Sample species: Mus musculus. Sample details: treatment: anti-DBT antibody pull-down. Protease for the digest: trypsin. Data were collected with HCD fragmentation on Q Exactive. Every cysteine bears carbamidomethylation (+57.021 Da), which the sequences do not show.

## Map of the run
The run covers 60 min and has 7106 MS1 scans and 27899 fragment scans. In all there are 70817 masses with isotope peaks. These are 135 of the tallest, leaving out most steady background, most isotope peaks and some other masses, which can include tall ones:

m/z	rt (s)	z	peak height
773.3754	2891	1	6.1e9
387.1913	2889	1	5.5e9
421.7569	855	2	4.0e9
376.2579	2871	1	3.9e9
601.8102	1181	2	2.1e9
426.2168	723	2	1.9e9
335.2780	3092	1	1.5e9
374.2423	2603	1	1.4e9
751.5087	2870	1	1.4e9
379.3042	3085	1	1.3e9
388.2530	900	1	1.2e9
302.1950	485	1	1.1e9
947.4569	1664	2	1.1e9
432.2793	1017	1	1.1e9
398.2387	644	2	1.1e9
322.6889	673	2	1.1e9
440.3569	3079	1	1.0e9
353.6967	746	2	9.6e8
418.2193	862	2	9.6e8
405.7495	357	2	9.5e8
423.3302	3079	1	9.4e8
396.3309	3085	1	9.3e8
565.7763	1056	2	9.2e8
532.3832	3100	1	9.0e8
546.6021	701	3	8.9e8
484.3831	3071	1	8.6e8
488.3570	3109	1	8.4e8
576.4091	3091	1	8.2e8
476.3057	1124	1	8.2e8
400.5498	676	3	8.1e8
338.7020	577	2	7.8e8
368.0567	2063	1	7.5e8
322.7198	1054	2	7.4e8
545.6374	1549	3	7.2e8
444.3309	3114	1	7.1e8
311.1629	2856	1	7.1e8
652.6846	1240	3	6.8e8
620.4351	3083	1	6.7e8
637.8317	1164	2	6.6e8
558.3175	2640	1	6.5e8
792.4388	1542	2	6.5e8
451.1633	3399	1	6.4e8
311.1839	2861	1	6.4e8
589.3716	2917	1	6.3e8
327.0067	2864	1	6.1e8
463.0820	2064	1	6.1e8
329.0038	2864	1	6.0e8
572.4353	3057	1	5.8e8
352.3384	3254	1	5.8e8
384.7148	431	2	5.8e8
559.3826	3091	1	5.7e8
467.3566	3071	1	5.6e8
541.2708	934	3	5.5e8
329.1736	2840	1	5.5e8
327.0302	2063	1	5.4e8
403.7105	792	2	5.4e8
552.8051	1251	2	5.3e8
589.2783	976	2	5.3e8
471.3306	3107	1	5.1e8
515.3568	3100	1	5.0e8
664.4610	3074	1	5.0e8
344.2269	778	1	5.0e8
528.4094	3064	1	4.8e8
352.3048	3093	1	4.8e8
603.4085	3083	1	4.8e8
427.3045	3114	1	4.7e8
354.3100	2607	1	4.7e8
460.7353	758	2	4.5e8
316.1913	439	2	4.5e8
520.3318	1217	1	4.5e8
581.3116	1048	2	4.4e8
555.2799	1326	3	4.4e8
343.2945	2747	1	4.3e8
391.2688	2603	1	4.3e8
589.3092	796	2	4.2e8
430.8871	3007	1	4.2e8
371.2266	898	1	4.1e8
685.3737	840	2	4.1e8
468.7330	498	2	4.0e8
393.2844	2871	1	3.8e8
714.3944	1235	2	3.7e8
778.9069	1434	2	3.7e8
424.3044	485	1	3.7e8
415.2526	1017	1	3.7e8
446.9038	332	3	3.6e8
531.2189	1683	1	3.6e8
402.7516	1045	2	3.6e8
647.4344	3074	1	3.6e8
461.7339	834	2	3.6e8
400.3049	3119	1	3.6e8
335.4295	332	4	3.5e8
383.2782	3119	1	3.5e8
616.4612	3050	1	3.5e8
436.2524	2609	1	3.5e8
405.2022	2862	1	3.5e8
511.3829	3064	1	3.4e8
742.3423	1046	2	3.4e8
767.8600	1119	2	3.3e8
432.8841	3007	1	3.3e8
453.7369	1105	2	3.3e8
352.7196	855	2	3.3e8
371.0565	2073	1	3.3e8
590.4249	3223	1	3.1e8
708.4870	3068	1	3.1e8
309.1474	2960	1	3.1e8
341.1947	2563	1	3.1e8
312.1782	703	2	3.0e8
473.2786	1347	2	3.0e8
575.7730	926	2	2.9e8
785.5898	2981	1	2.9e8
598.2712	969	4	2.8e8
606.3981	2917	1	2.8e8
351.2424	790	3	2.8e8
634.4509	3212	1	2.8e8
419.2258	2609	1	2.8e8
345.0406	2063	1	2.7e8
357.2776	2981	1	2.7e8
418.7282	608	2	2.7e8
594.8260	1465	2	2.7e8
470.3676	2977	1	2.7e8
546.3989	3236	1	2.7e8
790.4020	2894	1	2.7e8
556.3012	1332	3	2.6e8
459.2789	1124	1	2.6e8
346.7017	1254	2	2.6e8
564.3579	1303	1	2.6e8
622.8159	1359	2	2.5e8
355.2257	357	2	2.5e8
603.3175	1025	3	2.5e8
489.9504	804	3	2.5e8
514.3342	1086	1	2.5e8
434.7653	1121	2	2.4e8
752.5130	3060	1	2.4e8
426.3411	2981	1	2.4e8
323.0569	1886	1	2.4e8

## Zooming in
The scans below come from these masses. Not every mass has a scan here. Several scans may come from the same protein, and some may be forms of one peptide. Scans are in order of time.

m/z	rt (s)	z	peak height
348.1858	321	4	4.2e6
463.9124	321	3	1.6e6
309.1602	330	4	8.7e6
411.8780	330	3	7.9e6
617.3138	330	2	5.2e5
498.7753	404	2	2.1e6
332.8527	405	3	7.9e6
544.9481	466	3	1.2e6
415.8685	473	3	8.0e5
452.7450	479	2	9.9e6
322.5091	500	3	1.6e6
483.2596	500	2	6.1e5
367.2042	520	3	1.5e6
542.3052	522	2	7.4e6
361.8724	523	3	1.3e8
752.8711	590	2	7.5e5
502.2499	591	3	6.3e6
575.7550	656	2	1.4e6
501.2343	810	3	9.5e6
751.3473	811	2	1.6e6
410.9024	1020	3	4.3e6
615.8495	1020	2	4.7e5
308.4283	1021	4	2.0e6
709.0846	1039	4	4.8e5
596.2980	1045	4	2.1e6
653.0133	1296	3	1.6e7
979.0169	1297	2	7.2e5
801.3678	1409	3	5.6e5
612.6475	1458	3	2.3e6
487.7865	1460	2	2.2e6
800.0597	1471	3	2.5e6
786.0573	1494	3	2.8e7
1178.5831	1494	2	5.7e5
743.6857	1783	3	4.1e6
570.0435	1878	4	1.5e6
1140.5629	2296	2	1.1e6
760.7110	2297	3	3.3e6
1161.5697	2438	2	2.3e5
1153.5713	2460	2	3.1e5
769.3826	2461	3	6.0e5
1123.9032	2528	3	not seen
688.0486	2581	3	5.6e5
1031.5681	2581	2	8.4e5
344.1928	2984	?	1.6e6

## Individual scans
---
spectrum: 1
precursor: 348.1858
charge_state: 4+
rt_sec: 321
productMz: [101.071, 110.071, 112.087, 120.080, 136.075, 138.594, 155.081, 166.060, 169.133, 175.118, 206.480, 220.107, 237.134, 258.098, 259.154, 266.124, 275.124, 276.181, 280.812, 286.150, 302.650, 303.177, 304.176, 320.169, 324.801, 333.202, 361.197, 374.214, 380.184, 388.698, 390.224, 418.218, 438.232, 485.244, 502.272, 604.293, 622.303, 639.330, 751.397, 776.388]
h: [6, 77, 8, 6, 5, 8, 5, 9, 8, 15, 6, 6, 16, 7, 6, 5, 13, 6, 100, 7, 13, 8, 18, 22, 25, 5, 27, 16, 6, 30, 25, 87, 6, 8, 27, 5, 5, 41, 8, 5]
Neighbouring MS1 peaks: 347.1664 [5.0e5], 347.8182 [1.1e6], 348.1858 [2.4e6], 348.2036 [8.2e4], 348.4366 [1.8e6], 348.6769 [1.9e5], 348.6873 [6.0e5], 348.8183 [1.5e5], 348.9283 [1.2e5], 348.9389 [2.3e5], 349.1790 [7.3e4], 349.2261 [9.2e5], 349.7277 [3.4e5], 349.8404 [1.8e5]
Best candidate: RFGGPVHHQAQR
Conf.: 0.99
Assigned peaks: 101.071 [immonium Q] | 110.071 [immonium H] | 112.087 [immonium R-NH3] | 120.080 [immonium F] | 155.081 [internal GP] | 175.118 [y1] | 237.134 [internal VH] | 266.124 [internal HQ] | 275.124 [internal HH] | 276.181 [a2] | 286.150 [y2-NH3] | 303.177 [y2] | 304.176 [b2] | 320.169 [y5++] | 333.202 [a3] | 361.197 [b3] | 374.214 [y3] | 380.184 [y6-NH3++] | 388.698 [y6++] | 390.224 [a4] | 418.218 [b4] | 438.232 [y7++] | 485.244 [y4-NH3] | 502.272 [y4] | 622.303 [y5-NH3] | 639.330 [y5] | 751.397 [b7] | 776.388 [y6]

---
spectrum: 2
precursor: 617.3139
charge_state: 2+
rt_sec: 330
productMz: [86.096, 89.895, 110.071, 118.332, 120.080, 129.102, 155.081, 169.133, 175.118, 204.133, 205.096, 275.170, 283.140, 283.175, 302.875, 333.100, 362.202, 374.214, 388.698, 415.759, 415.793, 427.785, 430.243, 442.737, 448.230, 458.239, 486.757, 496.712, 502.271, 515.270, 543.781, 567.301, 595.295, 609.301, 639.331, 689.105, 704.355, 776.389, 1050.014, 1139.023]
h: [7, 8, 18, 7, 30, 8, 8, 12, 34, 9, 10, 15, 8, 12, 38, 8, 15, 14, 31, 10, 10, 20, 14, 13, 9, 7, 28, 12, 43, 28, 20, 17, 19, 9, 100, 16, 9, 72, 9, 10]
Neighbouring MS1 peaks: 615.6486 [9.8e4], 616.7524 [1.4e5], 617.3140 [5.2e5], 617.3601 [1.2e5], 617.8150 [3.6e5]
Compared with scan 1, the neutral mass is about 156.10 Da lighter. Shared peaks include that scan's y1, y3, y4, y5, y6 and y6++. Moved by the same mass: that scan's b3 to 205.096 (b2 here), b7 to 595.295 (b6 here).
Best candidate: FGGPVHHQAQR
Conf.: 0.99
Assigned peaks: 110.071 [immonium H] | 120.080 [immonium F] | 155.081 [internal GP] | 175.118 [y1] | 205.096 [b2] | 374.214 [y3] | 388.698 [y6++] | 430.243 [a5] | 458.239 [b5] | 486.757 [y8++] | 502.271 [y4] | 515.270 [y9++] | 543.781 [y10++] | 567.301 [a6] | 595.295 [b6] | 639.331 [y5] | 776.389 [y6]

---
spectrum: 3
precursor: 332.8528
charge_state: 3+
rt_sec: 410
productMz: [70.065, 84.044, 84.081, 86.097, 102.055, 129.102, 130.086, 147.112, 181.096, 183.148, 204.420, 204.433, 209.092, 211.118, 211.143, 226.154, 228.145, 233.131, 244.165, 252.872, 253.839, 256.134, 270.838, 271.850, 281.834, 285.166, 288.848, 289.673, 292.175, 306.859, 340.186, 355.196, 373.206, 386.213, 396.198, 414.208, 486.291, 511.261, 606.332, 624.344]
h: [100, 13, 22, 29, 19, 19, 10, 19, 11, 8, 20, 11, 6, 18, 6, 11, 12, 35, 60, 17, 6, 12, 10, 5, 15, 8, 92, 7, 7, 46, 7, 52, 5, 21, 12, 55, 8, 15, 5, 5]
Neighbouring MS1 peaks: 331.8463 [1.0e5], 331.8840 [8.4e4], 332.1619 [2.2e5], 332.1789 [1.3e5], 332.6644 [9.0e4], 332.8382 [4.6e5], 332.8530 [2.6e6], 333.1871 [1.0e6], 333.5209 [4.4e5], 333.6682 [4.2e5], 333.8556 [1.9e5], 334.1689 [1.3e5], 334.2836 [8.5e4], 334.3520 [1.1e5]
Best candidate: ARGQ[+0.9840]PLEPK
Conf.: 0.99
Assigned peaks: 70.065 [immonium P] | 84.044 [immonium E-H2O] | 84.081 [immonium K-NH3] | 86.097 [immonium L/I] | 102.055 [immonium E] | 129.102 [y1-H2O] | 130.086 [y1-NH3] | 147.112 [y1] | 183.148 [internal PL-CO] | 211.118 [b2-NH3] | 211.143 [internal PL] | 226.154 [y2-H2O] | 228.145 [b2] | 244.165 [y2] | 256.134 [b5++] | 285.166 [b3] | 292.175 [y5++] | 340.186 [internal Q[+0.9840]PL] | 355.196 [y3-H2O] | 373.206 [y3] | 386.213 [a4] | 396.198 [b4-H2O] | 414.208 [b4] | 486.291 [y4] | 511.261 [b5] | 606.332 [b6-H2O] | 624.344 [b6]

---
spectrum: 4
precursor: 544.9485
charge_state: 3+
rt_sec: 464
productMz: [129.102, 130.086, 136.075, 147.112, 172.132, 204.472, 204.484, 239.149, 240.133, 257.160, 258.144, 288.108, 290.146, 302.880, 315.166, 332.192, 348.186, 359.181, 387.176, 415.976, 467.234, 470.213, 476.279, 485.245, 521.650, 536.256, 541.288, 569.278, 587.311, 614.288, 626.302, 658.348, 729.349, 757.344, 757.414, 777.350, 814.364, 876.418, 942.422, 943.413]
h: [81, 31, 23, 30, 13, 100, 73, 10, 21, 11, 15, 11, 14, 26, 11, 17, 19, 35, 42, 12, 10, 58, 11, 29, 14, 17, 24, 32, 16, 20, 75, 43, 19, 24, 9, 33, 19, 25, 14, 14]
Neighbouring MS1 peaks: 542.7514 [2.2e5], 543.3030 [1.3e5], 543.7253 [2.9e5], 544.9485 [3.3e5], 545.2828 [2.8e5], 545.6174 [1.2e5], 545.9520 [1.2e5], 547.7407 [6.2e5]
Best candidate: KSATAQAVVYEHGSGK
Conf.: 0.99
Assigned peaks: 129.102 [y1-H2O] | 130.086 [y1-NH3] | 136.075 [immonium Y] | 147.112 [y1] | 348.186 [y4] | 467.234 [y5-H2O] | 485.245 [y5] | 587.311 [b6] | 614.288 [y6] | 658.348 [b7] | 757.414 [b8] | 777.350 [y7] | 876.418 [y8]

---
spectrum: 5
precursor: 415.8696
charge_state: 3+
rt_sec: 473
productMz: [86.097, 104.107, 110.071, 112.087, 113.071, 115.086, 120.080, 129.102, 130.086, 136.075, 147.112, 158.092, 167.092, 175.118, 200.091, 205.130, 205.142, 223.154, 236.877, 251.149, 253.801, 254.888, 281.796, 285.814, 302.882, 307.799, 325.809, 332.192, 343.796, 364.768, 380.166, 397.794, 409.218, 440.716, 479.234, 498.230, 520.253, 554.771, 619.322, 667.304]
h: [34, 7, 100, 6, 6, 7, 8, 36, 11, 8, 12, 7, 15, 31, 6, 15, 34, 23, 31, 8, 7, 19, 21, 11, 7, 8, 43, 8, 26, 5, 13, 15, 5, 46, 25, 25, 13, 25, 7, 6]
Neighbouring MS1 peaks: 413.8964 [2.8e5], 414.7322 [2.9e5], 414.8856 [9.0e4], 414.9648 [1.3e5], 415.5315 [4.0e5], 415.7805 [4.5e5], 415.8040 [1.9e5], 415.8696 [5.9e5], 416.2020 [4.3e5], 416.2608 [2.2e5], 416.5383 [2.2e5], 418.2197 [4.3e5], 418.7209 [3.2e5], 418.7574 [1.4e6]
Best candidate: HIDGREESFR
Conf.: 0.99
Assigned peaks: 86.097 [immonium L/I] | 110.071 [immonium H] | 112.087 [immonium R-NH3] | 120.080 [immonium F] | 158.092 [y1-NH3] | 175.118 [y1] | 223.154 [a2] | 251.149 [b2] | 409.218 [y3] | 440.716 [y7++] | 498.230 [y8++] | 520.253 [y4-H2O] | 554.771 [y9++] | 667.304 [y5]

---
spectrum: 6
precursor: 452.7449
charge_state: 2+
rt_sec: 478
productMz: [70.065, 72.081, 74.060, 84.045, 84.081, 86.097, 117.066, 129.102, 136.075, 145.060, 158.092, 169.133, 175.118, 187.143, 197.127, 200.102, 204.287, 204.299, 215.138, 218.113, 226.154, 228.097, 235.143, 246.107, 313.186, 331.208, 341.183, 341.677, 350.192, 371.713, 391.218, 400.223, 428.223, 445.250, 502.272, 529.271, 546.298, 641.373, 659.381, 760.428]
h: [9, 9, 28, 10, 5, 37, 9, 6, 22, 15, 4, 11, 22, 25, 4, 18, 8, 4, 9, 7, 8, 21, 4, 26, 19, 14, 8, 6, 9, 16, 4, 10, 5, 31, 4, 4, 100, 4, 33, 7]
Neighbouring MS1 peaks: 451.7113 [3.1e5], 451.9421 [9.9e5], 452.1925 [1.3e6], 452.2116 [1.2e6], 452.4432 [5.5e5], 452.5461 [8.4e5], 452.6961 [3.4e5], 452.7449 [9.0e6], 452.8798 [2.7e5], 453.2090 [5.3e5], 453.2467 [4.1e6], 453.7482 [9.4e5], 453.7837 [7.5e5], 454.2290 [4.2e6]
Best candidate: SASLDGAKR
Conf.: 0.50
Assigned peaks: 84.081 [immonium K-NH3] | 86.097 [immonium L/I] | 158.092 [y1-NH3] | 175.118 [y1] | 218.113 [a3] | 228.097 [b3-H2O] | 246.107 [b3] | 341.183 [b4-H2O] | 400.223 [y8-H2O++] | 529.271 [y5-NH3] | 546.298 [y5] | 641.373 [y6-H2O] | 659.381 [y6]

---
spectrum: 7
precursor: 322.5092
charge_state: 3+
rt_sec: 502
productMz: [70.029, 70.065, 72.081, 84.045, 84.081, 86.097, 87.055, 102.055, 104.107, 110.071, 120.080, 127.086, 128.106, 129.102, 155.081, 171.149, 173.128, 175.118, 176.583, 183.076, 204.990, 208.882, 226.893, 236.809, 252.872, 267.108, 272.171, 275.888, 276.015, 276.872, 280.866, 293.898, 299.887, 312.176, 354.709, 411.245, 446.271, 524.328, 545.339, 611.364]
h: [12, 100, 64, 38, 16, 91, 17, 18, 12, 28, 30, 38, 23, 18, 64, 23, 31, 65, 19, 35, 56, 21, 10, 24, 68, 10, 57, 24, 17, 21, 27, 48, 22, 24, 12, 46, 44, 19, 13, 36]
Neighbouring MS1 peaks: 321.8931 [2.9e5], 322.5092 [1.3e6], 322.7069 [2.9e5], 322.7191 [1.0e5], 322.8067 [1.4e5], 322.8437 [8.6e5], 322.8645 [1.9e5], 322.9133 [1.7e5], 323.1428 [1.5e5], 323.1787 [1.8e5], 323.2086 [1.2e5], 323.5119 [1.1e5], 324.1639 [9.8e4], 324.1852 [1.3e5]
Best candidate: SLHELNPR
Conf.: 0.90
Assigned peaks: 70.065 [immonium P] | 84.045 [immonium E-H2O] | 86.097 [immonium L/I] | 87.055 [immonium N] | 102.055 [immonium E] | 110.071 [immonium H] | 173.128 [a2] | 175.118 [y1] | 272.171 [y2]

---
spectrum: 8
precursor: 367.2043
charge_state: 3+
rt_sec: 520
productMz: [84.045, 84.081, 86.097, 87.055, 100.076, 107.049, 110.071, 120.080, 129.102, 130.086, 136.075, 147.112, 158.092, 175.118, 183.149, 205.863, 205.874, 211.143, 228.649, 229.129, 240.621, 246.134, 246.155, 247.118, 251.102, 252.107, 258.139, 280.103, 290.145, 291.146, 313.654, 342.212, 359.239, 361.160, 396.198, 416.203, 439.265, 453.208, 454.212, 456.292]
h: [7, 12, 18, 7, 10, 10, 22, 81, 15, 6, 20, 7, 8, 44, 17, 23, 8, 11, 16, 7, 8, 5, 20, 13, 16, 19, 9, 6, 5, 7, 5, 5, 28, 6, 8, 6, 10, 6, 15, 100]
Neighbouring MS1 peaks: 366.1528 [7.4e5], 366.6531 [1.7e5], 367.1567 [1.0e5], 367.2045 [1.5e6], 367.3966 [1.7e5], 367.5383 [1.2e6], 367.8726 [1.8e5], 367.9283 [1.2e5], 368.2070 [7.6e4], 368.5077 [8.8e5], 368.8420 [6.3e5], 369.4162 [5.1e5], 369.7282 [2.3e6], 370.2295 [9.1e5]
Best candidate: KH[+15.9949]NFTPLAR
Conf.: 0.70
Assigned peaks: 84.081 [immonium K-NH3] | 86.097 [immonium L/I] | 87.055 [immonium N] | 110.071 [immonium H] | 120.080 [immonium F] | 158.092 [y1-NH3] | 175.118 [y1] | 183.149 [internal PL-CO] | 211.143 [internal PL] | 228.649 [y4++] | 229.129 [y2-NH3] | 246.155 [y2] | 313.654 [b5-H2O++] | 342.212 [y3-NH3] | 359.239 [y3] | 396.198 [b3] | 439.265 [y4-NH3] | 456.292 [y4]

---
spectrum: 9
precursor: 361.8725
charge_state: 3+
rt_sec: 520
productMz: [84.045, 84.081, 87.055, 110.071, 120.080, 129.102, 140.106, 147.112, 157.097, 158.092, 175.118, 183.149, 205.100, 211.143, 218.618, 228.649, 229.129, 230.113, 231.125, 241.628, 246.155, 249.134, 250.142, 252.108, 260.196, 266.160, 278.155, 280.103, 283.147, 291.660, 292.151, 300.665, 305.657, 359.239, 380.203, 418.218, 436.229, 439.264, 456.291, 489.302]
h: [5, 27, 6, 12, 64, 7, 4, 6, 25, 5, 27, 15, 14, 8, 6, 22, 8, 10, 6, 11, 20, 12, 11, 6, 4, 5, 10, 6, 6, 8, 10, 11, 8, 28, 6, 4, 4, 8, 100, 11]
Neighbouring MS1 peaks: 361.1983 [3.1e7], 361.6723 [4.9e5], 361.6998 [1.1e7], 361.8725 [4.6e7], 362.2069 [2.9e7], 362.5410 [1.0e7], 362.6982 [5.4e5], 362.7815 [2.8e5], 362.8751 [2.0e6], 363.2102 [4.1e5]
Best candidate: KHNFTPLAR
Conf.: 0.99
Assigned peaks: 84.081 [immonium K-NH3] | 87.055 [immonium N] | 110.071 [immonium H] | 120.080 [immonium F] | 158.092 [y1-NH3] | 175.118 [y1] | 183.149 [internal PL-CO] | 211.143 [internal PL] | 228.649 [y4++] | 229.129 [y2-NH3] | 246.155 [y2] | 249.134 [b2-NH3] | 252.108 [internal HN] | 266.160 [b2] | 305.657 [b5-H2O++] | 359.239 [y3] | 380.203 [b3] | 439.264 [y4-NH3] | 456.291 [y4]

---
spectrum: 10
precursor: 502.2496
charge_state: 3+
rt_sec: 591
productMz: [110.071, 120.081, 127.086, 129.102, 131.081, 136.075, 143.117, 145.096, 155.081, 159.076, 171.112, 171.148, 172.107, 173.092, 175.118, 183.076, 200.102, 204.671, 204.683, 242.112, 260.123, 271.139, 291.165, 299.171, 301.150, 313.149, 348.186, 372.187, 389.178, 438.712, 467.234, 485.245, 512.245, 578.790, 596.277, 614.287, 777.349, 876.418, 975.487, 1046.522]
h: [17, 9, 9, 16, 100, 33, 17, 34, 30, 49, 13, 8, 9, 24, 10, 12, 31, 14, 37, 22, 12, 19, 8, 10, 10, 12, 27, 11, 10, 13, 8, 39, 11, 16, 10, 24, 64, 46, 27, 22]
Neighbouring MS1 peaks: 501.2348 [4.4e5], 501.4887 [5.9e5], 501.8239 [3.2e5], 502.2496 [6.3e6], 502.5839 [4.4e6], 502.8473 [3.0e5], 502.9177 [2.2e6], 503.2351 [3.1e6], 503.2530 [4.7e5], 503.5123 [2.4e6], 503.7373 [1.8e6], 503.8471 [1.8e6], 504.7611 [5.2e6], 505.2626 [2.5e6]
Relative to scan 4, this peptide measures about 128.10 Da lighter. Shared peaks include that scan's y4, y5, y6, y7 and y8.
Best candidate: SATAQAVVYEHGSGK
Conf.: 0.99
Assigned peaks: 110.071 [immonium H] | 129.102 [y1-H2O] | 131.081 [a2] | 136.075 [immonium Y] | 143.117 [internal AV-CO] | 145.096 [internal AT-CO] | 155.081 [internal AT-H2O] | 159.076 [b2] | 171.112 [internal AV] | 172.107 [internal AQ-CO] | 173.092 [internal AT] | 200.102 [internal AQ] | 242.112 [b3-H2O] | 260.123 [b3] | 271.139 [internal AQA] | 291.165 [y3] | 299.171 [internal QAV] | 301.150 [internal TAQ] | 313.149 [b4-H2O] | 348.186 [y4] | 372.187 [internal ATAQ] | 389.178 [y7++] | 438.712 [y8++] | 467.234 [y5-H2O] | 485.245 [y5] | 512.245 [b6-H2O] | 578.790 [y11-H2O++] | 596.277 [y6-H2O] | 614.287 [y6] | 777.349 [y7] | 876.418 [y8] | 975.487 [y9] | 1046.522 [y10]

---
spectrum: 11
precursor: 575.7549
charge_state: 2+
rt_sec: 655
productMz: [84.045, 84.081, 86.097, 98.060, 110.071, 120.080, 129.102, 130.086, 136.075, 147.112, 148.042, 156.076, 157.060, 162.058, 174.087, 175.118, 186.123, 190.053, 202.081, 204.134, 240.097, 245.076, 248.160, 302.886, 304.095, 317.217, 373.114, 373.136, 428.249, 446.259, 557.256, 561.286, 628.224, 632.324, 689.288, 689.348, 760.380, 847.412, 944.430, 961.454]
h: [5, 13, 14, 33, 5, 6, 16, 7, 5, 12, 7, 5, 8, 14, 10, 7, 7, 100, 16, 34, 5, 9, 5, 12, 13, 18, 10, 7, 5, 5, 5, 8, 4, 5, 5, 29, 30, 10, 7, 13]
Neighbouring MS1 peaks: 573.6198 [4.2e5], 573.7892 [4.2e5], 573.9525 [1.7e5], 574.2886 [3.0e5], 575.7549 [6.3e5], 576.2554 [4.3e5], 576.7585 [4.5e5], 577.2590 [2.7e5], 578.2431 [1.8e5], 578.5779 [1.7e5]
Best candidate: [+42.0106]-M[+15.9949]NSAGADEIGK
Conf.: 0.99
Assigned peaks: 84.045 [immonium E-H2O] | 84.081 [immonium K-NH3] | 86.097 [immonium L/I] | 129.102 [y1-H2O] | 130.086 [y1-NH3] | 147.112 [y1] | 162.058 [a1] | 174.087 [internal NS-CO] | 186.123 [y2-H2O] | 190.053 [b1] | 202.081 [internal NS] | 204.134 [y2] | 240.097 [b2-CH4SO] | 245.076 [internal DE] | 304.095 [b2] | 317.217 [y3] | 373.114 [b3-H2O] | 373.136 [internal GADE] | 428.249 [y4-H2O] | 446.259 [y4] | 561.286 [y5] | 632.324 [y6] | 689.348 [y7] | 760.380 [y8] | 847.412 [y9] | 944.430 [y10-NH3] | 961.454 [y10]

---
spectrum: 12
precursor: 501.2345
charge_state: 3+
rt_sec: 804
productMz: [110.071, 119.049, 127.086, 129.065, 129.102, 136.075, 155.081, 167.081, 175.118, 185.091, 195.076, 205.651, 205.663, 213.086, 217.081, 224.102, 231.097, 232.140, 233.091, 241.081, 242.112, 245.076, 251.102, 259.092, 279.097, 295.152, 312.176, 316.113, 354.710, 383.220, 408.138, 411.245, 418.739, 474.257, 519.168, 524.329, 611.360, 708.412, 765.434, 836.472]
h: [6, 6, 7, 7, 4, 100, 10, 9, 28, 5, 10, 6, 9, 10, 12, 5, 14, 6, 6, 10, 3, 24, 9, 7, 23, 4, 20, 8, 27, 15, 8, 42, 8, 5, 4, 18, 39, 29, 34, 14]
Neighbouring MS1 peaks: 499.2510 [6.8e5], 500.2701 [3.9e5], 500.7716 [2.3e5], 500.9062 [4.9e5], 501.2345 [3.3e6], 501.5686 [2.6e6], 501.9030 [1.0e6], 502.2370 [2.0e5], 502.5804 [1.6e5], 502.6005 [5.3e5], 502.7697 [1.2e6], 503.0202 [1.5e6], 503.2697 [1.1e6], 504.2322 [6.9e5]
Best candidate: Q[+0.9840]EYDEAGPSIVHR
Conf.: 0.90
Assigned peaks: 110.071 [immonium H] | 127.086 [internal GP-CO] | 129.065 [internal AG] | 136.075 [immonium Y] | 155.081 [internal GP] | 167.081 [internal PS-H2O] | 175.118 [y1] | 185.091 [internal PS] | 217.081 [internal DE-CO] | 224.102 [internal GPS-H2O] | 231.097 [a2] | 241.081 [b2-H2O] | 242.112 [internal GPS] | 245.076 [internal DE] | 251.102 [internal YD-CO] | 259.092 [b2] | 279.097 [internal YD] | 295.152 [y2-NH3] | 312.176 [y2] | 316.113 [internal DEA] | 354.710 [y6++] | 383.220 [y7++] | 408.138 [internal EYD] | 411.245 [y3] | 418.739 [y8++] | 474.257 [y9-H2O++] | 519.168 [b4-H2O] | 524.329 [y4] | 611.360 [y5] | 708.412 [y6] | 765.434 [y7] | 836.472 [y8]

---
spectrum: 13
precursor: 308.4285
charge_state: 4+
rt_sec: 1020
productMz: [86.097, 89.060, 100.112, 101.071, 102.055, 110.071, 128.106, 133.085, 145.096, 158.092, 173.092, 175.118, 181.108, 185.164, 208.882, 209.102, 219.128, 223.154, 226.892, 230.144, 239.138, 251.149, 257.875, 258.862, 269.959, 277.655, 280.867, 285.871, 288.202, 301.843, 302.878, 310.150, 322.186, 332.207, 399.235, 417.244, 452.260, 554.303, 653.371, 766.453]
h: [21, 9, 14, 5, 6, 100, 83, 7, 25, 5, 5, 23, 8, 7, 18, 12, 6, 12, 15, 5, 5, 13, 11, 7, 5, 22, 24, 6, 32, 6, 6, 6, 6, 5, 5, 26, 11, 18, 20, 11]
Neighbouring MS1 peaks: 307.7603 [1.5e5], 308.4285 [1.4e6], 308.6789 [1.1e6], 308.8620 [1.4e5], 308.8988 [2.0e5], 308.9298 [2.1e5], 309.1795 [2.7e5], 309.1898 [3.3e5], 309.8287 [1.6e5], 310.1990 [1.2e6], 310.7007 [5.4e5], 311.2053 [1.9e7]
Best candidate: [+42.0106]-ITAHLVHELR
Conf.: 0.85
Assigned peaks: 86.097 [immonium L/I] | 102.055 [immonium E] | 110.071 [immonium H] | 128.106 [a1] | 145.096 [internal TA-CO] | 158.092 [y1-NH3] | 173.092 [internal TA] | 175.118 [y1] | 181.108 [internal AH-CO] | 209.102 [internal AH] | 223.154 [internal HL-CO] | 239.138 [b2-H2O] | 251.149 [internal HL] | 277.655 [y4++] | 288.202 [y2] | 301.843 [y7+++] | 310.150 [internal TAH] | 322.186 [internal AHL] | 399.235 [y3-H2O] | 417.244 [y3] | 452.260 [y7++] | 554.303 [y4] | 653.371 [y5] | 766.453 [y6]

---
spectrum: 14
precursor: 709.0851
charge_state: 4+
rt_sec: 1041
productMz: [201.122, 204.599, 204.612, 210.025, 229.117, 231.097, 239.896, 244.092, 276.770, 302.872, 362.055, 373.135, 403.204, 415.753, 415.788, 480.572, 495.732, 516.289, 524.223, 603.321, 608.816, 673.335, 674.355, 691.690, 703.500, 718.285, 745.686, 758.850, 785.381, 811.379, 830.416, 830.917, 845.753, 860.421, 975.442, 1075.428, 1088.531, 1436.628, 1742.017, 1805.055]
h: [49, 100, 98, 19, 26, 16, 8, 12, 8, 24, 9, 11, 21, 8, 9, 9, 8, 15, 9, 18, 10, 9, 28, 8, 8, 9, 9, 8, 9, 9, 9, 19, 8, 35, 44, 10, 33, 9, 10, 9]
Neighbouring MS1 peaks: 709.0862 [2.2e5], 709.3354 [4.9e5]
Best candidate: VENEEGKCEVTEVNKLDGEASINNR
Conf.: 0.90
Assigned peaks: 201.122 [a2] | 229.117 [b2] | 231.097 [internal TE] | 244.092 [internal EN] | 373.135 [internal ENE] | 403.204 [y3] | 516.289 [y4] | 603.321 [y5] | 608.816 [y11++] | 674.355 [y6] | 785.381 [y7-H2O] | 830.416 [y15++] | 860.421 [y8] | 975.442 [y9] | 1075.428 [b9] | 1088.531 [y10]

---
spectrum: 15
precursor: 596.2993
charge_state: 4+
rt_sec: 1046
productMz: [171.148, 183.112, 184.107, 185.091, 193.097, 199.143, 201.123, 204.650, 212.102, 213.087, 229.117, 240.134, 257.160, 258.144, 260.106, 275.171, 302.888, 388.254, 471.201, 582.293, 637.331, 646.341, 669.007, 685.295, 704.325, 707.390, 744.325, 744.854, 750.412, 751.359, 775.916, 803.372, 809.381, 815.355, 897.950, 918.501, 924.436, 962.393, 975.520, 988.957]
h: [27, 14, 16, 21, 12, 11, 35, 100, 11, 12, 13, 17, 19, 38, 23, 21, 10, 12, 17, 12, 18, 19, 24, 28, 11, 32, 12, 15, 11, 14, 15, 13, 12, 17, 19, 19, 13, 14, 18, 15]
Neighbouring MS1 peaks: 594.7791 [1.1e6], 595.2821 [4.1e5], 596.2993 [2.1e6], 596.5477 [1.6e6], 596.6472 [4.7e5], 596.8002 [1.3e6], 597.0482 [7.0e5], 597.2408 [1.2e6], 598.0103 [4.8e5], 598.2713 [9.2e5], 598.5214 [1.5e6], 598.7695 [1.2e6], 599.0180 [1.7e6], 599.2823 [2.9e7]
Best candidate: QTMQVDEHARPQTTLEQ[+0.9840]LQK
Conf.: 0.85
Assigned peaks: 212.102 [b2-H2O] | 213.087 [b2-NH3] | 257.160 [y2-H2O] | 258.144 [y2-NH3] | 275.171 [y2] | 388.254 [y3] | 471.201 [b4-H2O] | 646.341 [y5] | 685.295 [b6-H2O] | 707.390 [y12++] | 775.916 [y13++] | 803.372 [b14-H2O++] | 897.950 [y15++] | 924.436 [b16-H2O++] | 988.957 [b17-H2O++]

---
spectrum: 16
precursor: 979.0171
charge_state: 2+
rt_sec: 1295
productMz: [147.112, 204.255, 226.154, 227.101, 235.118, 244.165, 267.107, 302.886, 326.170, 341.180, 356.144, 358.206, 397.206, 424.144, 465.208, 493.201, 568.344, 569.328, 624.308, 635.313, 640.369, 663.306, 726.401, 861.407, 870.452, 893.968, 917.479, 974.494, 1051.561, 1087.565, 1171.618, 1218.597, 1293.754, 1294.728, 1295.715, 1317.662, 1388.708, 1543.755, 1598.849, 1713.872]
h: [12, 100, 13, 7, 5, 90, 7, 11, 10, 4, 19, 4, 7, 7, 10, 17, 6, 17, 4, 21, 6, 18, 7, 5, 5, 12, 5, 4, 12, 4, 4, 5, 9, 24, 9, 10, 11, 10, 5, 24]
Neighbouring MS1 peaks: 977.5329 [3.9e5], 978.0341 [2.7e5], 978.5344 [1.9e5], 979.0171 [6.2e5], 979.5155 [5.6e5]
Best candidate: VAPEEHPTLLTEAPLN[+0.9840]PK
Conf.: 0.95
Assigned peaks: 147.112 [y1] | 226.154 [y2-H2O] | 227.101 [internal PE] | 235.118 [internal HP] | 244.165 [y2] | 267.107 [internal EH] | 326.170 [internal PLN[+0.9840]] | 341.180 [y3-H2O] | 356.144 [internal PEE] | 397.206 [b4] | 465.208 [internal EHPT] | 493.201 [internal PEEH] | 569.328 [y5] | 635.313 [a6] | 640.369 [y6] | 663.306 [b6] | 861.407 [b8] | 870.452 [y8] | 893.968 [y16++] | 974.494 [b9] | 1087.565 [b10] | 1294.728 [y12] | 1317.662 [b12] | 1388.708 [b13] | 1598.849 [b15] | 1713.872 [b16]

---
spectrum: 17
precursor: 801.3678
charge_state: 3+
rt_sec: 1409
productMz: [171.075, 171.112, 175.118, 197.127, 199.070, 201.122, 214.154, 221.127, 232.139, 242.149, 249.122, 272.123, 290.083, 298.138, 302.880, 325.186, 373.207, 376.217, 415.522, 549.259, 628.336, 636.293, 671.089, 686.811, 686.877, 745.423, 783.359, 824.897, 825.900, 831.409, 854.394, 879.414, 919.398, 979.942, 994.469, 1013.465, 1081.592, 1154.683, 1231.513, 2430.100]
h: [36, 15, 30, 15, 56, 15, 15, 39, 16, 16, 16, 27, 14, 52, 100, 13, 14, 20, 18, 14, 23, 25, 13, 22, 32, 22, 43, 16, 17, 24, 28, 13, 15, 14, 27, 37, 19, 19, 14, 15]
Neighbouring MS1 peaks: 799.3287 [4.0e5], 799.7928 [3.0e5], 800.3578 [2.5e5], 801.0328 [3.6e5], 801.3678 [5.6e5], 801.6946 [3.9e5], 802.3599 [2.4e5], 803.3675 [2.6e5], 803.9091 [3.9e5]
Best candidate: QLIEPVQYDEQGM[+15.9949]AFSTSEGR with an M+1 precursor
Conf.: 0.85
Assigned peaks: 175.118 [y1] | 214.154 [a2] | 232.139 [y2] | 242.149 [b2] | 549.259 [y5] | 636.293 [y6] | 783.359 [y7] | 854.394 [y8]

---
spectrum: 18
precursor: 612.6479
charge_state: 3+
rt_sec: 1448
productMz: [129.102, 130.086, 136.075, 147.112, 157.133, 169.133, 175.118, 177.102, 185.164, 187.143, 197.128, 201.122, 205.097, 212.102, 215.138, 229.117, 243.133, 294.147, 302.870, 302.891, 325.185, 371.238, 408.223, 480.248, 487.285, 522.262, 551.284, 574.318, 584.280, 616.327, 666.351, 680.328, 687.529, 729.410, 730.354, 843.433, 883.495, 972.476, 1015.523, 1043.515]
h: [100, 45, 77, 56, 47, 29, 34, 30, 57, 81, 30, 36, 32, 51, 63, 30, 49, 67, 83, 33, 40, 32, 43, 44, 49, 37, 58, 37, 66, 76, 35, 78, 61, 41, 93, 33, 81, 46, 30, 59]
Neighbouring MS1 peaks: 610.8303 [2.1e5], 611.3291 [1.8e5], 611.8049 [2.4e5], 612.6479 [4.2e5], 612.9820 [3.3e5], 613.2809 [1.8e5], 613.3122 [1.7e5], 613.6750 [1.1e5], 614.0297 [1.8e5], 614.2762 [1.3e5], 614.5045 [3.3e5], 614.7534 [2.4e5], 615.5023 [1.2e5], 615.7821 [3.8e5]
Best candidate: TIRPM[+15.9949]DIEAIEASVM[+15.9949]K
Conf.: 0.99
Assigned peaks: 129.102 [y1-H2O] | 130.086 [y1-NH3] | 147.112 [y1] | 187.143 [a2] | 197.128 [b2-H2O] | 215.138 [b2] | 294.147 [y2] | 371.238 [b3] | 480.248 [y4] | 487.285 [y5-CH4SO] | 522.262 [b9++] | 551.284 [y5] | 616.327 [y6-CH4SO] | 666.351 [b6-CH4SO] | 680.328 [y6] | 729.410 [y7-CH4SO] | 730.354 [b6] | 843.433 [b7] | 972.476 [b8] | 1015.523 [a9] | 1043.515 [b9]

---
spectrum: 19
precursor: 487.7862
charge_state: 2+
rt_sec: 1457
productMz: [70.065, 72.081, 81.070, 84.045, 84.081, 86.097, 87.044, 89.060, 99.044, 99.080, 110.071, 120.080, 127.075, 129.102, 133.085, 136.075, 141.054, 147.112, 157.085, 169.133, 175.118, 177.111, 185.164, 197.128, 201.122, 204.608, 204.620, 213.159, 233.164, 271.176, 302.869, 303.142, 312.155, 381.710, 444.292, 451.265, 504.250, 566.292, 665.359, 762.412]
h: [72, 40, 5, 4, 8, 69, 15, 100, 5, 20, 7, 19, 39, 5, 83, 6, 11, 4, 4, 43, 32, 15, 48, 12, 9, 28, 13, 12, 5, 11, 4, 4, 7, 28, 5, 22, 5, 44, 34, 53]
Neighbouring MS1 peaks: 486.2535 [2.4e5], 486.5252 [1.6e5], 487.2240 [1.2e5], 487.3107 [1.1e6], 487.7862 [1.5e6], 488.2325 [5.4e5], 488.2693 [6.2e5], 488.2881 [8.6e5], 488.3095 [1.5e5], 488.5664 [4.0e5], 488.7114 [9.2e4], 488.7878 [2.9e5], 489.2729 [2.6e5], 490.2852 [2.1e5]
Best candidate: VLPVDYLR
Conf.: 0.99
Assigned peaks: 70.065 [immonium P] | 72.081 [immonium V] | 86.097 [immonium L/I] | 136.075 [immonium Y] | 169.133 [internal PV-CO] | 175.118 [y1] | 185.164 [a2] | 197.128 [internal PV] | 213.159 [b2] | 271.176 [y2-NH3] | 312.155 [internal PVD] | 381.710 [y6++] | 451.265 [y3] | 566.292 [y4] | 665.359 [y5] | 762.412 [y6]

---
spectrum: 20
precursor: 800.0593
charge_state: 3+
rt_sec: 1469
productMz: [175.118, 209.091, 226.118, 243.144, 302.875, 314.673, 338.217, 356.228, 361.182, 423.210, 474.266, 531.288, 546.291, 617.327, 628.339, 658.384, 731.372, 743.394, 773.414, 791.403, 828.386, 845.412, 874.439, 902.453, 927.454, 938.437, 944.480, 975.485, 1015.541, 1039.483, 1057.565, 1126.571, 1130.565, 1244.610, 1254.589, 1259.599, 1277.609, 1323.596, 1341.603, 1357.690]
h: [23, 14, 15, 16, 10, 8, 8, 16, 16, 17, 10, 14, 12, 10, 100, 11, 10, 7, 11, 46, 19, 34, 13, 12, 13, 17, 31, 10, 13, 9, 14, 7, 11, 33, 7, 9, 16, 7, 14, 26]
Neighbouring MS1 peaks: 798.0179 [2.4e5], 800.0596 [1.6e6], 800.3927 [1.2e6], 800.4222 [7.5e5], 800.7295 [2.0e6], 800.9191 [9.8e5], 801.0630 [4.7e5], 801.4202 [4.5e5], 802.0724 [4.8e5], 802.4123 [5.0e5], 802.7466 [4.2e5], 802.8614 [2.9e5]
Best candidate: [+26.0157]-KDLYANNVLSGGTTM[+15.9949]YPGIADR
Conf.: 0.80
Assigned peaks: 175.118 [y1] | 314.673 [y6++] | 361.182 [y3] | 423.210 [b7++] | 474.266 [y4] | 531.288 [y5] | 546.291 [b4] | 617.327 [b5] | 628.339 [y6] | 731.372 [b6] | 791.403 [y7] | 828.386 [b7-NH3] | 845.412 [b7] | 874.439 [y8-CH4SO] | 927.454 [b8-NH3] | 938.437 [y8] | 944.480 [b8] | 975.485 [y9-CH4SO] | 1039.483 [y9] | 1057.565 [b9] | 1277.609 [y13-CH4SO] | 1323.596 [y13-H2O] | 1341.603 [y13]

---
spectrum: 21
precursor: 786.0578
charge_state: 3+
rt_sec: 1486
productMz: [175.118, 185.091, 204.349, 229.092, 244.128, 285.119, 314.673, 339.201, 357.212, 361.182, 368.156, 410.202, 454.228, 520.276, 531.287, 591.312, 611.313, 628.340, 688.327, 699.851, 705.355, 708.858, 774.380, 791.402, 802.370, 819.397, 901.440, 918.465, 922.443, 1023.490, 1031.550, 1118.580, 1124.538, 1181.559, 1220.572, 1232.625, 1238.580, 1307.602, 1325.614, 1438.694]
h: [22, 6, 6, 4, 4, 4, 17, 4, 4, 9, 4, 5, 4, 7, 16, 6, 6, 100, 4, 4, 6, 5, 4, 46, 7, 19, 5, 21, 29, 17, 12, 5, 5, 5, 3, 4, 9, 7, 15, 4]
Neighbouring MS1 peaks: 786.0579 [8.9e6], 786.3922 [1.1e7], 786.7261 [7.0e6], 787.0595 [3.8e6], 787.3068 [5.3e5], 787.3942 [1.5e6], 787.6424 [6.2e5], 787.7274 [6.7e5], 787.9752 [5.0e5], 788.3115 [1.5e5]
Best candidate: KDLYANNVLSGGTTMYPGIADR
Conf.: 0.99
Assigned peaks: 175.118 [y1] | 229.092 [internal NN] | 244.128 [b2] | 314.673 [y6++] | 339.201 [b3-H2O] | 357.212 [b3] | 361.182 [y3] | 410.202 [b7++] | 454.228 [internal PGIAD] | 520.276 [b4] | 531.287 [y5] | 591.312 [b5] | 611.313 [y6-NH3] | 628.340 [y6] | 688.327 [b6-NH3] | 705.355 [b6] | 708.858 [b14-H2O++] | 774.380 [y7-NH3] | 791.402 [y7] | 802.370 [b7-NH3] | 819.397 [b7] | 901.440 [b8-NH3] | 918.465 [b8] | 922.443 [y8] | 1023.490 [y9] | 1031.550 [b9] | 1118.580 [b10] | 1124.538 [y10] | 1181.559 [y11] | 1220.572 [y12-H2O] | 1232.625 [b12] | 1238.580 [y12] | 1307.602 [y13-H2O] | 1325.614 [y13] | 1438.694 [y14]

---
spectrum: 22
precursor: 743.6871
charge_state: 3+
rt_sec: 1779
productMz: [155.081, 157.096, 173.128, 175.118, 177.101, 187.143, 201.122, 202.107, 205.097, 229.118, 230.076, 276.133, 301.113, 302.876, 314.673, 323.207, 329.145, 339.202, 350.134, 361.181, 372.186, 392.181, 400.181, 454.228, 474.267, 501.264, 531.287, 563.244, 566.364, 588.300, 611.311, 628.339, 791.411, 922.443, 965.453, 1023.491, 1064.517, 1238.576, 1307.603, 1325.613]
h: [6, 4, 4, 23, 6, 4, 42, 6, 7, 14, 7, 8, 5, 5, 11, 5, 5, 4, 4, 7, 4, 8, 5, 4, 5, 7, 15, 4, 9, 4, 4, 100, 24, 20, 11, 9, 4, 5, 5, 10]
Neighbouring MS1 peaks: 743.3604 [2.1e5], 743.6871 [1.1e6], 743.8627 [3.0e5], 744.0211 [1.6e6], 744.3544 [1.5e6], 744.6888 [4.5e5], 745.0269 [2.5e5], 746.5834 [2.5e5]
Best candidate: DLYANN[+0.9840]VLSGGTTMYPGIADR
Conf.: 0.45
Lower-ranked matches: DLYAN[+0.9840]NVLSGGTTMYPGIADR, 0.45
Assigned peaks for the first candidate: 155.081 [internal PG] | 175.118 [y1] | 201.122 [a2] | 229.118 [b2] | 230.076 [internal NN[+0.9840]] | 301.113 [internal ANN[+0.9840]] | 314.673 [y6++] | 329.145 [internal NN[+0.9840]V] | 339.202 [internal PGIA] | 361.181 [y3] | 392.181 [b3] | 400.181 [internal ANN[+0.9840]V] | 454.228 [internal PGIAD] | 474.267 [y4] | 531.287 [y5] | 611.311 [y6-NH3] | 628.339 [y6] | 922.443 [y8] | 1023.491 [y9] | 1238.576 [y12] | 1307.603 [b13] | 1325.613 [y13]

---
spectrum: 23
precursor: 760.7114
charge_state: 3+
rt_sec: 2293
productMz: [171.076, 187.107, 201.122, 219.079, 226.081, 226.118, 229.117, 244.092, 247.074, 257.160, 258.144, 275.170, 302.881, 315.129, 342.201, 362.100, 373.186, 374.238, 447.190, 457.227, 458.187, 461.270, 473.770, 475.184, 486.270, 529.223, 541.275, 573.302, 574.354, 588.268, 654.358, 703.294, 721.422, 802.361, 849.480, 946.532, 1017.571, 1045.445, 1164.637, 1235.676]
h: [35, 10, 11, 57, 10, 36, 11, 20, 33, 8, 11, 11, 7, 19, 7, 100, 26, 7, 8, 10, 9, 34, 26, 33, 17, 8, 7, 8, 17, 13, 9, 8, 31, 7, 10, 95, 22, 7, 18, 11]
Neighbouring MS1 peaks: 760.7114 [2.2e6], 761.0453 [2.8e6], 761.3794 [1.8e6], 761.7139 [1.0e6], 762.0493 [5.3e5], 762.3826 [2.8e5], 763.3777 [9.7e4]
Best candidate: DMDLIDVNEAFAPQFLSVQK
Conf.: 0.99
Assigned peaks: 187.107 [internal SV] | 201.122 [internal LS] | 219.079 [a2] | 226.081 [internal NE-H2O] | 226.118 [internal PQ] | 229.117 [internal DL] | 244.092 [internal NE] | 247.074 [b2] | 257.160 [y2-H2O] | 258.144 [y2-NH3] | 275.170 [y2] | 315.129 [internal NEA] | 342.201 [internal DLI] | 362.100 [b3] | 373.186 [internal PQF] | 374.238 [y3] | 447.190 [a4] | 457.227 [internal DLID] | 458.187 [internal DVNE] | 461.270 [y4] | 473.770 [y8++] | 475.184 [b4] | 486.270 [internal PQFL] | 573.302 [internal PQFLS] | 574.354 [y5] | 588.268 [b5] | 703.294 [b6] | 721.422 [y6] | 802.361 [b7] | 849.480 [y7] | 946.532 [y8] | 1017.571 [y9] | 1045.445 [b9] | 1164.637 [y10] | 1235.676 [y11]

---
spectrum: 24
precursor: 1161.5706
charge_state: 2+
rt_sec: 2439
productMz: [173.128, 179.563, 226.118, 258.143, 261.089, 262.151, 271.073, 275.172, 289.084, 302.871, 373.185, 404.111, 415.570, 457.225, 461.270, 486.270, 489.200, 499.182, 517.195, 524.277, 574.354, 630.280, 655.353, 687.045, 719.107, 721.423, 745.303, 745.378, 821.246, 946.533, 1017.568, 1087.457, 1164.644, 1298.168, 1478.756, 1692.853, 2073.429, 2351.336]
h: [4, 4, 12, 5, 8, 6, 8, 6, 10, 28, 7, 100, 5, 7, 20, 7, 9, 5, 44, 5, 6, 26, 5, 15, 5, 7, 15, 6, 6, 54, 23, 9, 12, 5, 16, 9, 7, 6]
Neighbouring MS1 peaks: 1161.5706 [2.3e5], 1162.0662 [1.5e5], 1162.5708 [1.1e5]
Relative to scan 23, the neutral mass is about 42.01 Da heavier. The peaks in common include that scan's y2, y4, y5, y6, y8, y9 and y10. Shifted by that mass: that scan's b2 to 289.084, b3 to 404.111, b4 to 517.195, b5 to 630.280, b6 to 745.303.
Best candidate: [+26.0157]-DM[+15.9949]DLIDVNEAFAPQFLSVQK
Conf.: 0.90
Assigned peaks: 226.118 [internal PQ] | 258.143 [y2-NH3] | 261.089 [a2] | 271.073 [b2-H2O] | 275.172 [y2] | 289.084 [b2] | 373.185 [internal PQF] | 404.111 [b3] | 457.225 [internal DLID] | 461.270 [y4] | 486.270 [internal PQFL] | 489.200 [a4] | 499.182 [b4-H2O] | 517.195 [b4] | 574.354 [y5] | 630.280 [b5] | 721.423 [y6] | 745.303 [b6] | 946.533 [y8] | 1017.568 [y9] | 1087.457 [b9] | 1164.644 [y10] | 1478.756 [y13] | 1692.853 [y15]

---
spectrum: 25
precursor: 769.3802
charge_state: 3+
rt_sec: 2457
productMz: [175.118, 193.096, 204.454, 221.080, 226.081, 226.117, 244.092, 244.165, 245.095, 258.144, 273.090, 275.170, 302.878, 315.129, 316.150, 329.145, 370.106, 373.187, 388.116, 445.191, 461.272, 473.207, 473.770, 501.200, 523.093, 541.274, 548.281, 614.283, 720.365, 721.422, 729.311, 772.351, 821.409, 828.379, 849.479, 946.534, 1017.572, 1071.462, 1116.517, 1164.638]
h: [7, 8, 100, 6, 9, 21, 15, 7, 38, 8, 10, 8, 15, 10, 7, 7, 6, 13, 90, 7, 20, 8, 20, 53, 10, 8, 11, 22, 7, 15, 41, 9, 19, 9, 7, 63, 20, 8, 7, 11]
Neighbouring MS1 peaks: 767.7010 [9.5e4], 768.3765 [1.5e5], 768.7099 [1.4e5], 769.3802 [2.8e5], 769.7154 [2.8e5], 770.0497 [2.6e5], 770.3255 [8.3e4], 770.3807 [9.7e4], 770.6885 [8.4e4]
Compared with scan 24, the neutral mass is about 16.01 Da lighter. The peaks in common include scan 24's y2, y4, y6, y8, y9 and y10. Moved by the same mass: that scan's b4 to 501.200, b5 to 614.283, b6 to 729.311, b9 to 1071.462.
Best candidate: [+26.0157]-DMDLIDVNEAFAPQFLSVQK
Conf.: 0.90
Assigned peaks: 226.081 [internal NE-H2O] | 226.117 [internal PQ] | 244.092 [internal NE] | 245.095 [a2] | 258.144 [y2-NH3] | 273.090 [b2] | 275.170 [y2] | 315.129 [internal NEA] | 329.145 [internal DVN] | 370.106 [b3-H2O] | 373.187 [internal PQF] | 388.116 [b3] | 461.272 [y4] | 473.207 [a4] | 473.770 [y8++] | 501.200 [b4] | 614.283 [b5] | 721.422 [y6] | 729.311 [b6] | 828.379 [b7] | 849.479 [y7] | 946.534 [y8] | 1017.572 [y9] | 1071.462 [b9] | 1164.638 [y10]

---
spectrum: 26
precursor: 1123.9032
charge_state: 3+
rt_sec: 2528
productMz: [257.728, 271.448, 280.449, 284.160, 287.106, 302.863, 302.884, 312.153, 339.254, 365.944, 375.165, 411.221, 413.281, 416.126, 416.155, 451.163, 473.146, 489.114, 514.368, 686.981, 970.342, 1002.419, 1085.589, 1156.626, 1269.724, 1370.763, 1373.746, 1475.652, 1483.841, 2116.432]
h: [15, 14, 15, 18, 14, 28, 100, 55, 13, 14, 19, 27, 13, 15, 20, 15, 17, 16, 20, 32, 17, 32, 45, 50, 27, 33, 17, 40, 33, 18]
Best candidate: ATM[+15.9949]ESHLDTPYNVPDVVITIANNDIDLIIR with an M+1 precursor
Conf.: 0.85
Assigned peaks: 312.153 [internal VPD] | 375.165 [internal PYN] | 411.221 [internal VPDV] | 514.368 [y4] | 1002.419 [b9] | 1085.589 [y9] | 1156.626 [y10] | 1269.724 [y11] | 1370.763 [y12] | 1475.652 [b13] | 1483.841 [y13]

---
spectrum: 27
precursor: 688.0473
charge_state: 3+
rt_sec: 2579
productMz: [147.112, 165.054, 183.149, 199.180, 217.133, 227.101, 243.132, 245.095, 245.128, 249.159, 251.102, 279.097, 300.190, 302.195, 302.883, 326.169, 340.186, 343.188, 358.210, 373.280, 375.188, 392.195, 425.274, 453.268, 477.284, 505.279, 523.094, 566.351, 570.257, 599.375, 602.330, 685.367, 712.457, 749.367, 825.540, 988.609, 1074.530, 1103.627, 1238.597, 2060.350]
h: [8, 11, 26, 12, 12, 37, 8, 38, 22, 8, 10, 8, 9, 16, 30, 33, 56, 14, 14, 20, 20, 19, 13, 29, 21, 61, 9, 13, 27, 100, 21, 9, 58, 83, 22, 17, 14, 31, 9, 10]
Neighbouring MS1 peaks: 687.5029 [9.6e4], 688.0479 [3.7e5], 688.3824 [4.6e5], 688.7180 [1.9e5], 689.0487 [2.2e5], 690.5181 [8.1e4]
Best candidate: FPFIPM[+15.9949]PLDYILPELLK
Conf.: 0.98
Assigned peaks: 147.112 [y1] | 217.133 [a2] | 227.101 [internal PE] | 243.132 [internal EL] | 245.095 [internal PM[+15.9949]] | 245.128 [b2] | 251.102 [internal DY-CO] | 279.097 [internal DY] | 300.190 [y5++] | 326.169 [internal PLD] | 340.186 [internal LPE] | 358.210 [internal PFI] | 373.280 [y3] | 392.195 [b3] | 453.268 [internal ILPE] | 477.284 [a4] | 505.279 [b4] | 570.257 [internal PM[+15.9949]PLD] | 599.375 [y5] | 602.330 [b5] | 685.367 [b6-CH4SO] | 712.457 [y6] | 749.367 [b6] | 825.540 [y7] | 988.609 [y8] | 1074.530 [b9] | 1103.627 [y9]

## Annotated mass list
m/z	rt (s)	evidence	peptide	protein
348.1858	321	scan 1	RFGGPVHHQAQR	Elavl1
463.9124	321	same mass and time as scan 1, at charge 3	RFGGPVHHQAQR	Elavl1
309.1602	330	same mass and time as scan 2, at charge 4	FGGPVHHQAQR	Elavl1
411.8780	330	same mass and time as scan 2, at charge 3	FGGPVHHQAQR	Elavl1
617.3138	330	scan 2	FGGPVHHQAQR	Elavl1
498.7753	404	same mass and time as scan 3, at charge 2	ARGQ[+0.9840]PLEPK	-
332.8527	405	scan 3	ARGQ[+0.9840]PLEPK	-
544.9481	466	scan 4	KSATAQAVVYEHGSGK	Mrps9
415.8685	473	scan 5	HIDGREESFR	Bckdk
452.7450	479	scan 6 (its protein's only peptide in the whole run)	SASLDGAKR (uncertain)	Dusp1, if the peptide is right (rests on one peptide)
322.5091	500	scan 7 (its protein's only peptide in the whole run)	SLHELNPR	QNG1 (rests on one peptide)
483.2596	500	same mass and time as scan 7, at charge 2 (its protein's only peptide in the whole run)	SLHELNPR	QNG1 (rests on one peptide)
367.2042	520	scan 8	KH[+15.9949]NFTPLAR (uncertain)	Acaa2, if the peptide is right
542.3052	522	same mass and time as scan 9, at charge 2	KHNFTPLAR	Acaa2
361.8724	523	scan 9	KHNFTPLAR	Acaa2
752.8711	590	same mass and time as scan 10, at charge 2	SATAQAVVYEHGSGK	Mrps9
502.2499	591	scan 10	SATAQAVVYEHGSGK	Mrps9
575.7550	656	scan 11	[+42.0106]-M[+15.9949]NSAGADEIGK	Dazap1
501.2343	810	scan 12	Q[+0.9840]EYDEAGPSIVHR	Acta2 (or a close relative)
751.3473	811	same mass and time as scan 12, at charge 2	Q[+0.9840]EYDEAGPSIVHR	Acta2 (or a close relative)
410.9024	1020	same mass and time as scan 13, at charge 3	[+42.0106]-ITAHLVHELR	Acaa2
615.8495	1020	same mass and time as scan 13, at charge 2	[+42.0106]-ITAHLVHELR	Acaa2
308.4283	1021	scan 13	[+42.0106]-ITAHLVHELR	Acaa2
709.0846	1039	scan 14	VENEEGKCEVTEVNKLDGEASINNR	Ahsa1
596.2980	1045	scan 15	QTMQVDEHARPQTTLEQ[+0.9840]LQK	Acaa2
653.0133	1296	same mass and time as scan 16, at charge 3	VAPEEHPTLLTEAPLN[+0.9840]PK	Acta2 (or a close relative)
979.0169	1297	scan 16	VAPEEHPTLLTEAPLN[+0.9840]PK	Acta2 (or a close relative)
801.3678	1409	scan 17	QLIEPVQYDEQGM[+15.9949]AFSTSEGR with an M+1 precursor	Mrps9
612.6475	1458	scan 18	TIRPM[+15.9949]DIEAIEASVM[+15.9949]K	Pdhb
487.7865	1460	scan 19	VLPVDYLR	Tha1
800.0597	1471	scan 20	[+26.0157]-KDLYANNVLSGGTTM[+15.9949]YPGIADR (uncertain)	Acta2 (or a close relative), if the peptide is right
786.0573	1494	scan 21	KDLYANNVLSGGTTMYPGIADR	Acta2 (or a close relative)
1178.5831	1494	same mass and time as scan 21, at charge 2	KDLYANNVLSGGTTMYPGIADR	Acta2 (or a close relative)
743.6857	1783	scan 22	DLYANN[+0.9840]VLSGGTTMYPGIADR (site uncertain)	Acta2 (or a close relative)
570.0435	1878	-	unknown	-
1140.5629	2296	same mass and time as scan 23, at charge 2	DMDLIDVNEAFAPQFLSVQK	Acaa2
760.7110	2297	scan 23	DMDLIDVNEAFAPQFLSVQK	Acaa2
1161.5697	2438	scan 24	[+26.0157]-DM[+15.9949]DLIDVNEAFAPQFLSVQK	Acaa2
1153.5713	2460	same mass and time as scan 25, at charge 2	[+26.0157]-DMDLIDVNEAFAPQFLSVQK	Acaa2
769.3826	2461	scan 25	[+26.0157]-DMDLIDVNEAFAPQFLSVQK	Acaa2
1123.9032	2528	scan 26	ATM[+15.9949]ESHLDTPYNVPDVVITIANNDIDLIIR with an M+1 precursor	Bckdk
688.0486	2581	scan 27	FPFIPM[+15.9949]PLDYILPELLK	Bckdk
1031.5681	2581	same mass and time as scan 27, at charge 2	FPFIPM[+15.9949]PLDYILPELLK	Bckdk
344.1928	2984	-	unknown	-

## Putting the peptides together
- Scans 1 and 2: 2 peptides of ELAV-like protein 1 (Elavl1, P70372). These scans cover residues 206-217 of its 326 residues.
- Scans 4, 10 and 17: 3 peptides of Small ribosomal subunit protein uS9m (Mrps9, Q9D7N3). These scans cover residues 249-269 and 271-286 of its 390 residues.
- Scans 5, 26 and 27: 3 peptides of Branched-chain alpha-ketoacid dehydrogenase kinase (Bckdk, O55028). These scans cover residues 262-278, 283-312 and 402-411 of its 412 residues.
- Scans 9, 13, 15, 23, 24 and 25: 4 peptides of 3-ketoacyl-CoA thiolase, mitochondrial (Acaa2, Q8BWT1). These scans cover residues 215-234, 270-278, 313-332 and 361-370 of its 397 residues. Scan 8 may belong here too.
- Scans 12, 16, 21 and 22: 4 peptides of Actin, aortic smooth muscle (Acta2, P62737). These scans cover residues 98-115, 293-314 and 362-374 of its 377 residues. Each could also come from a close relative. Scan 20 may belong here too.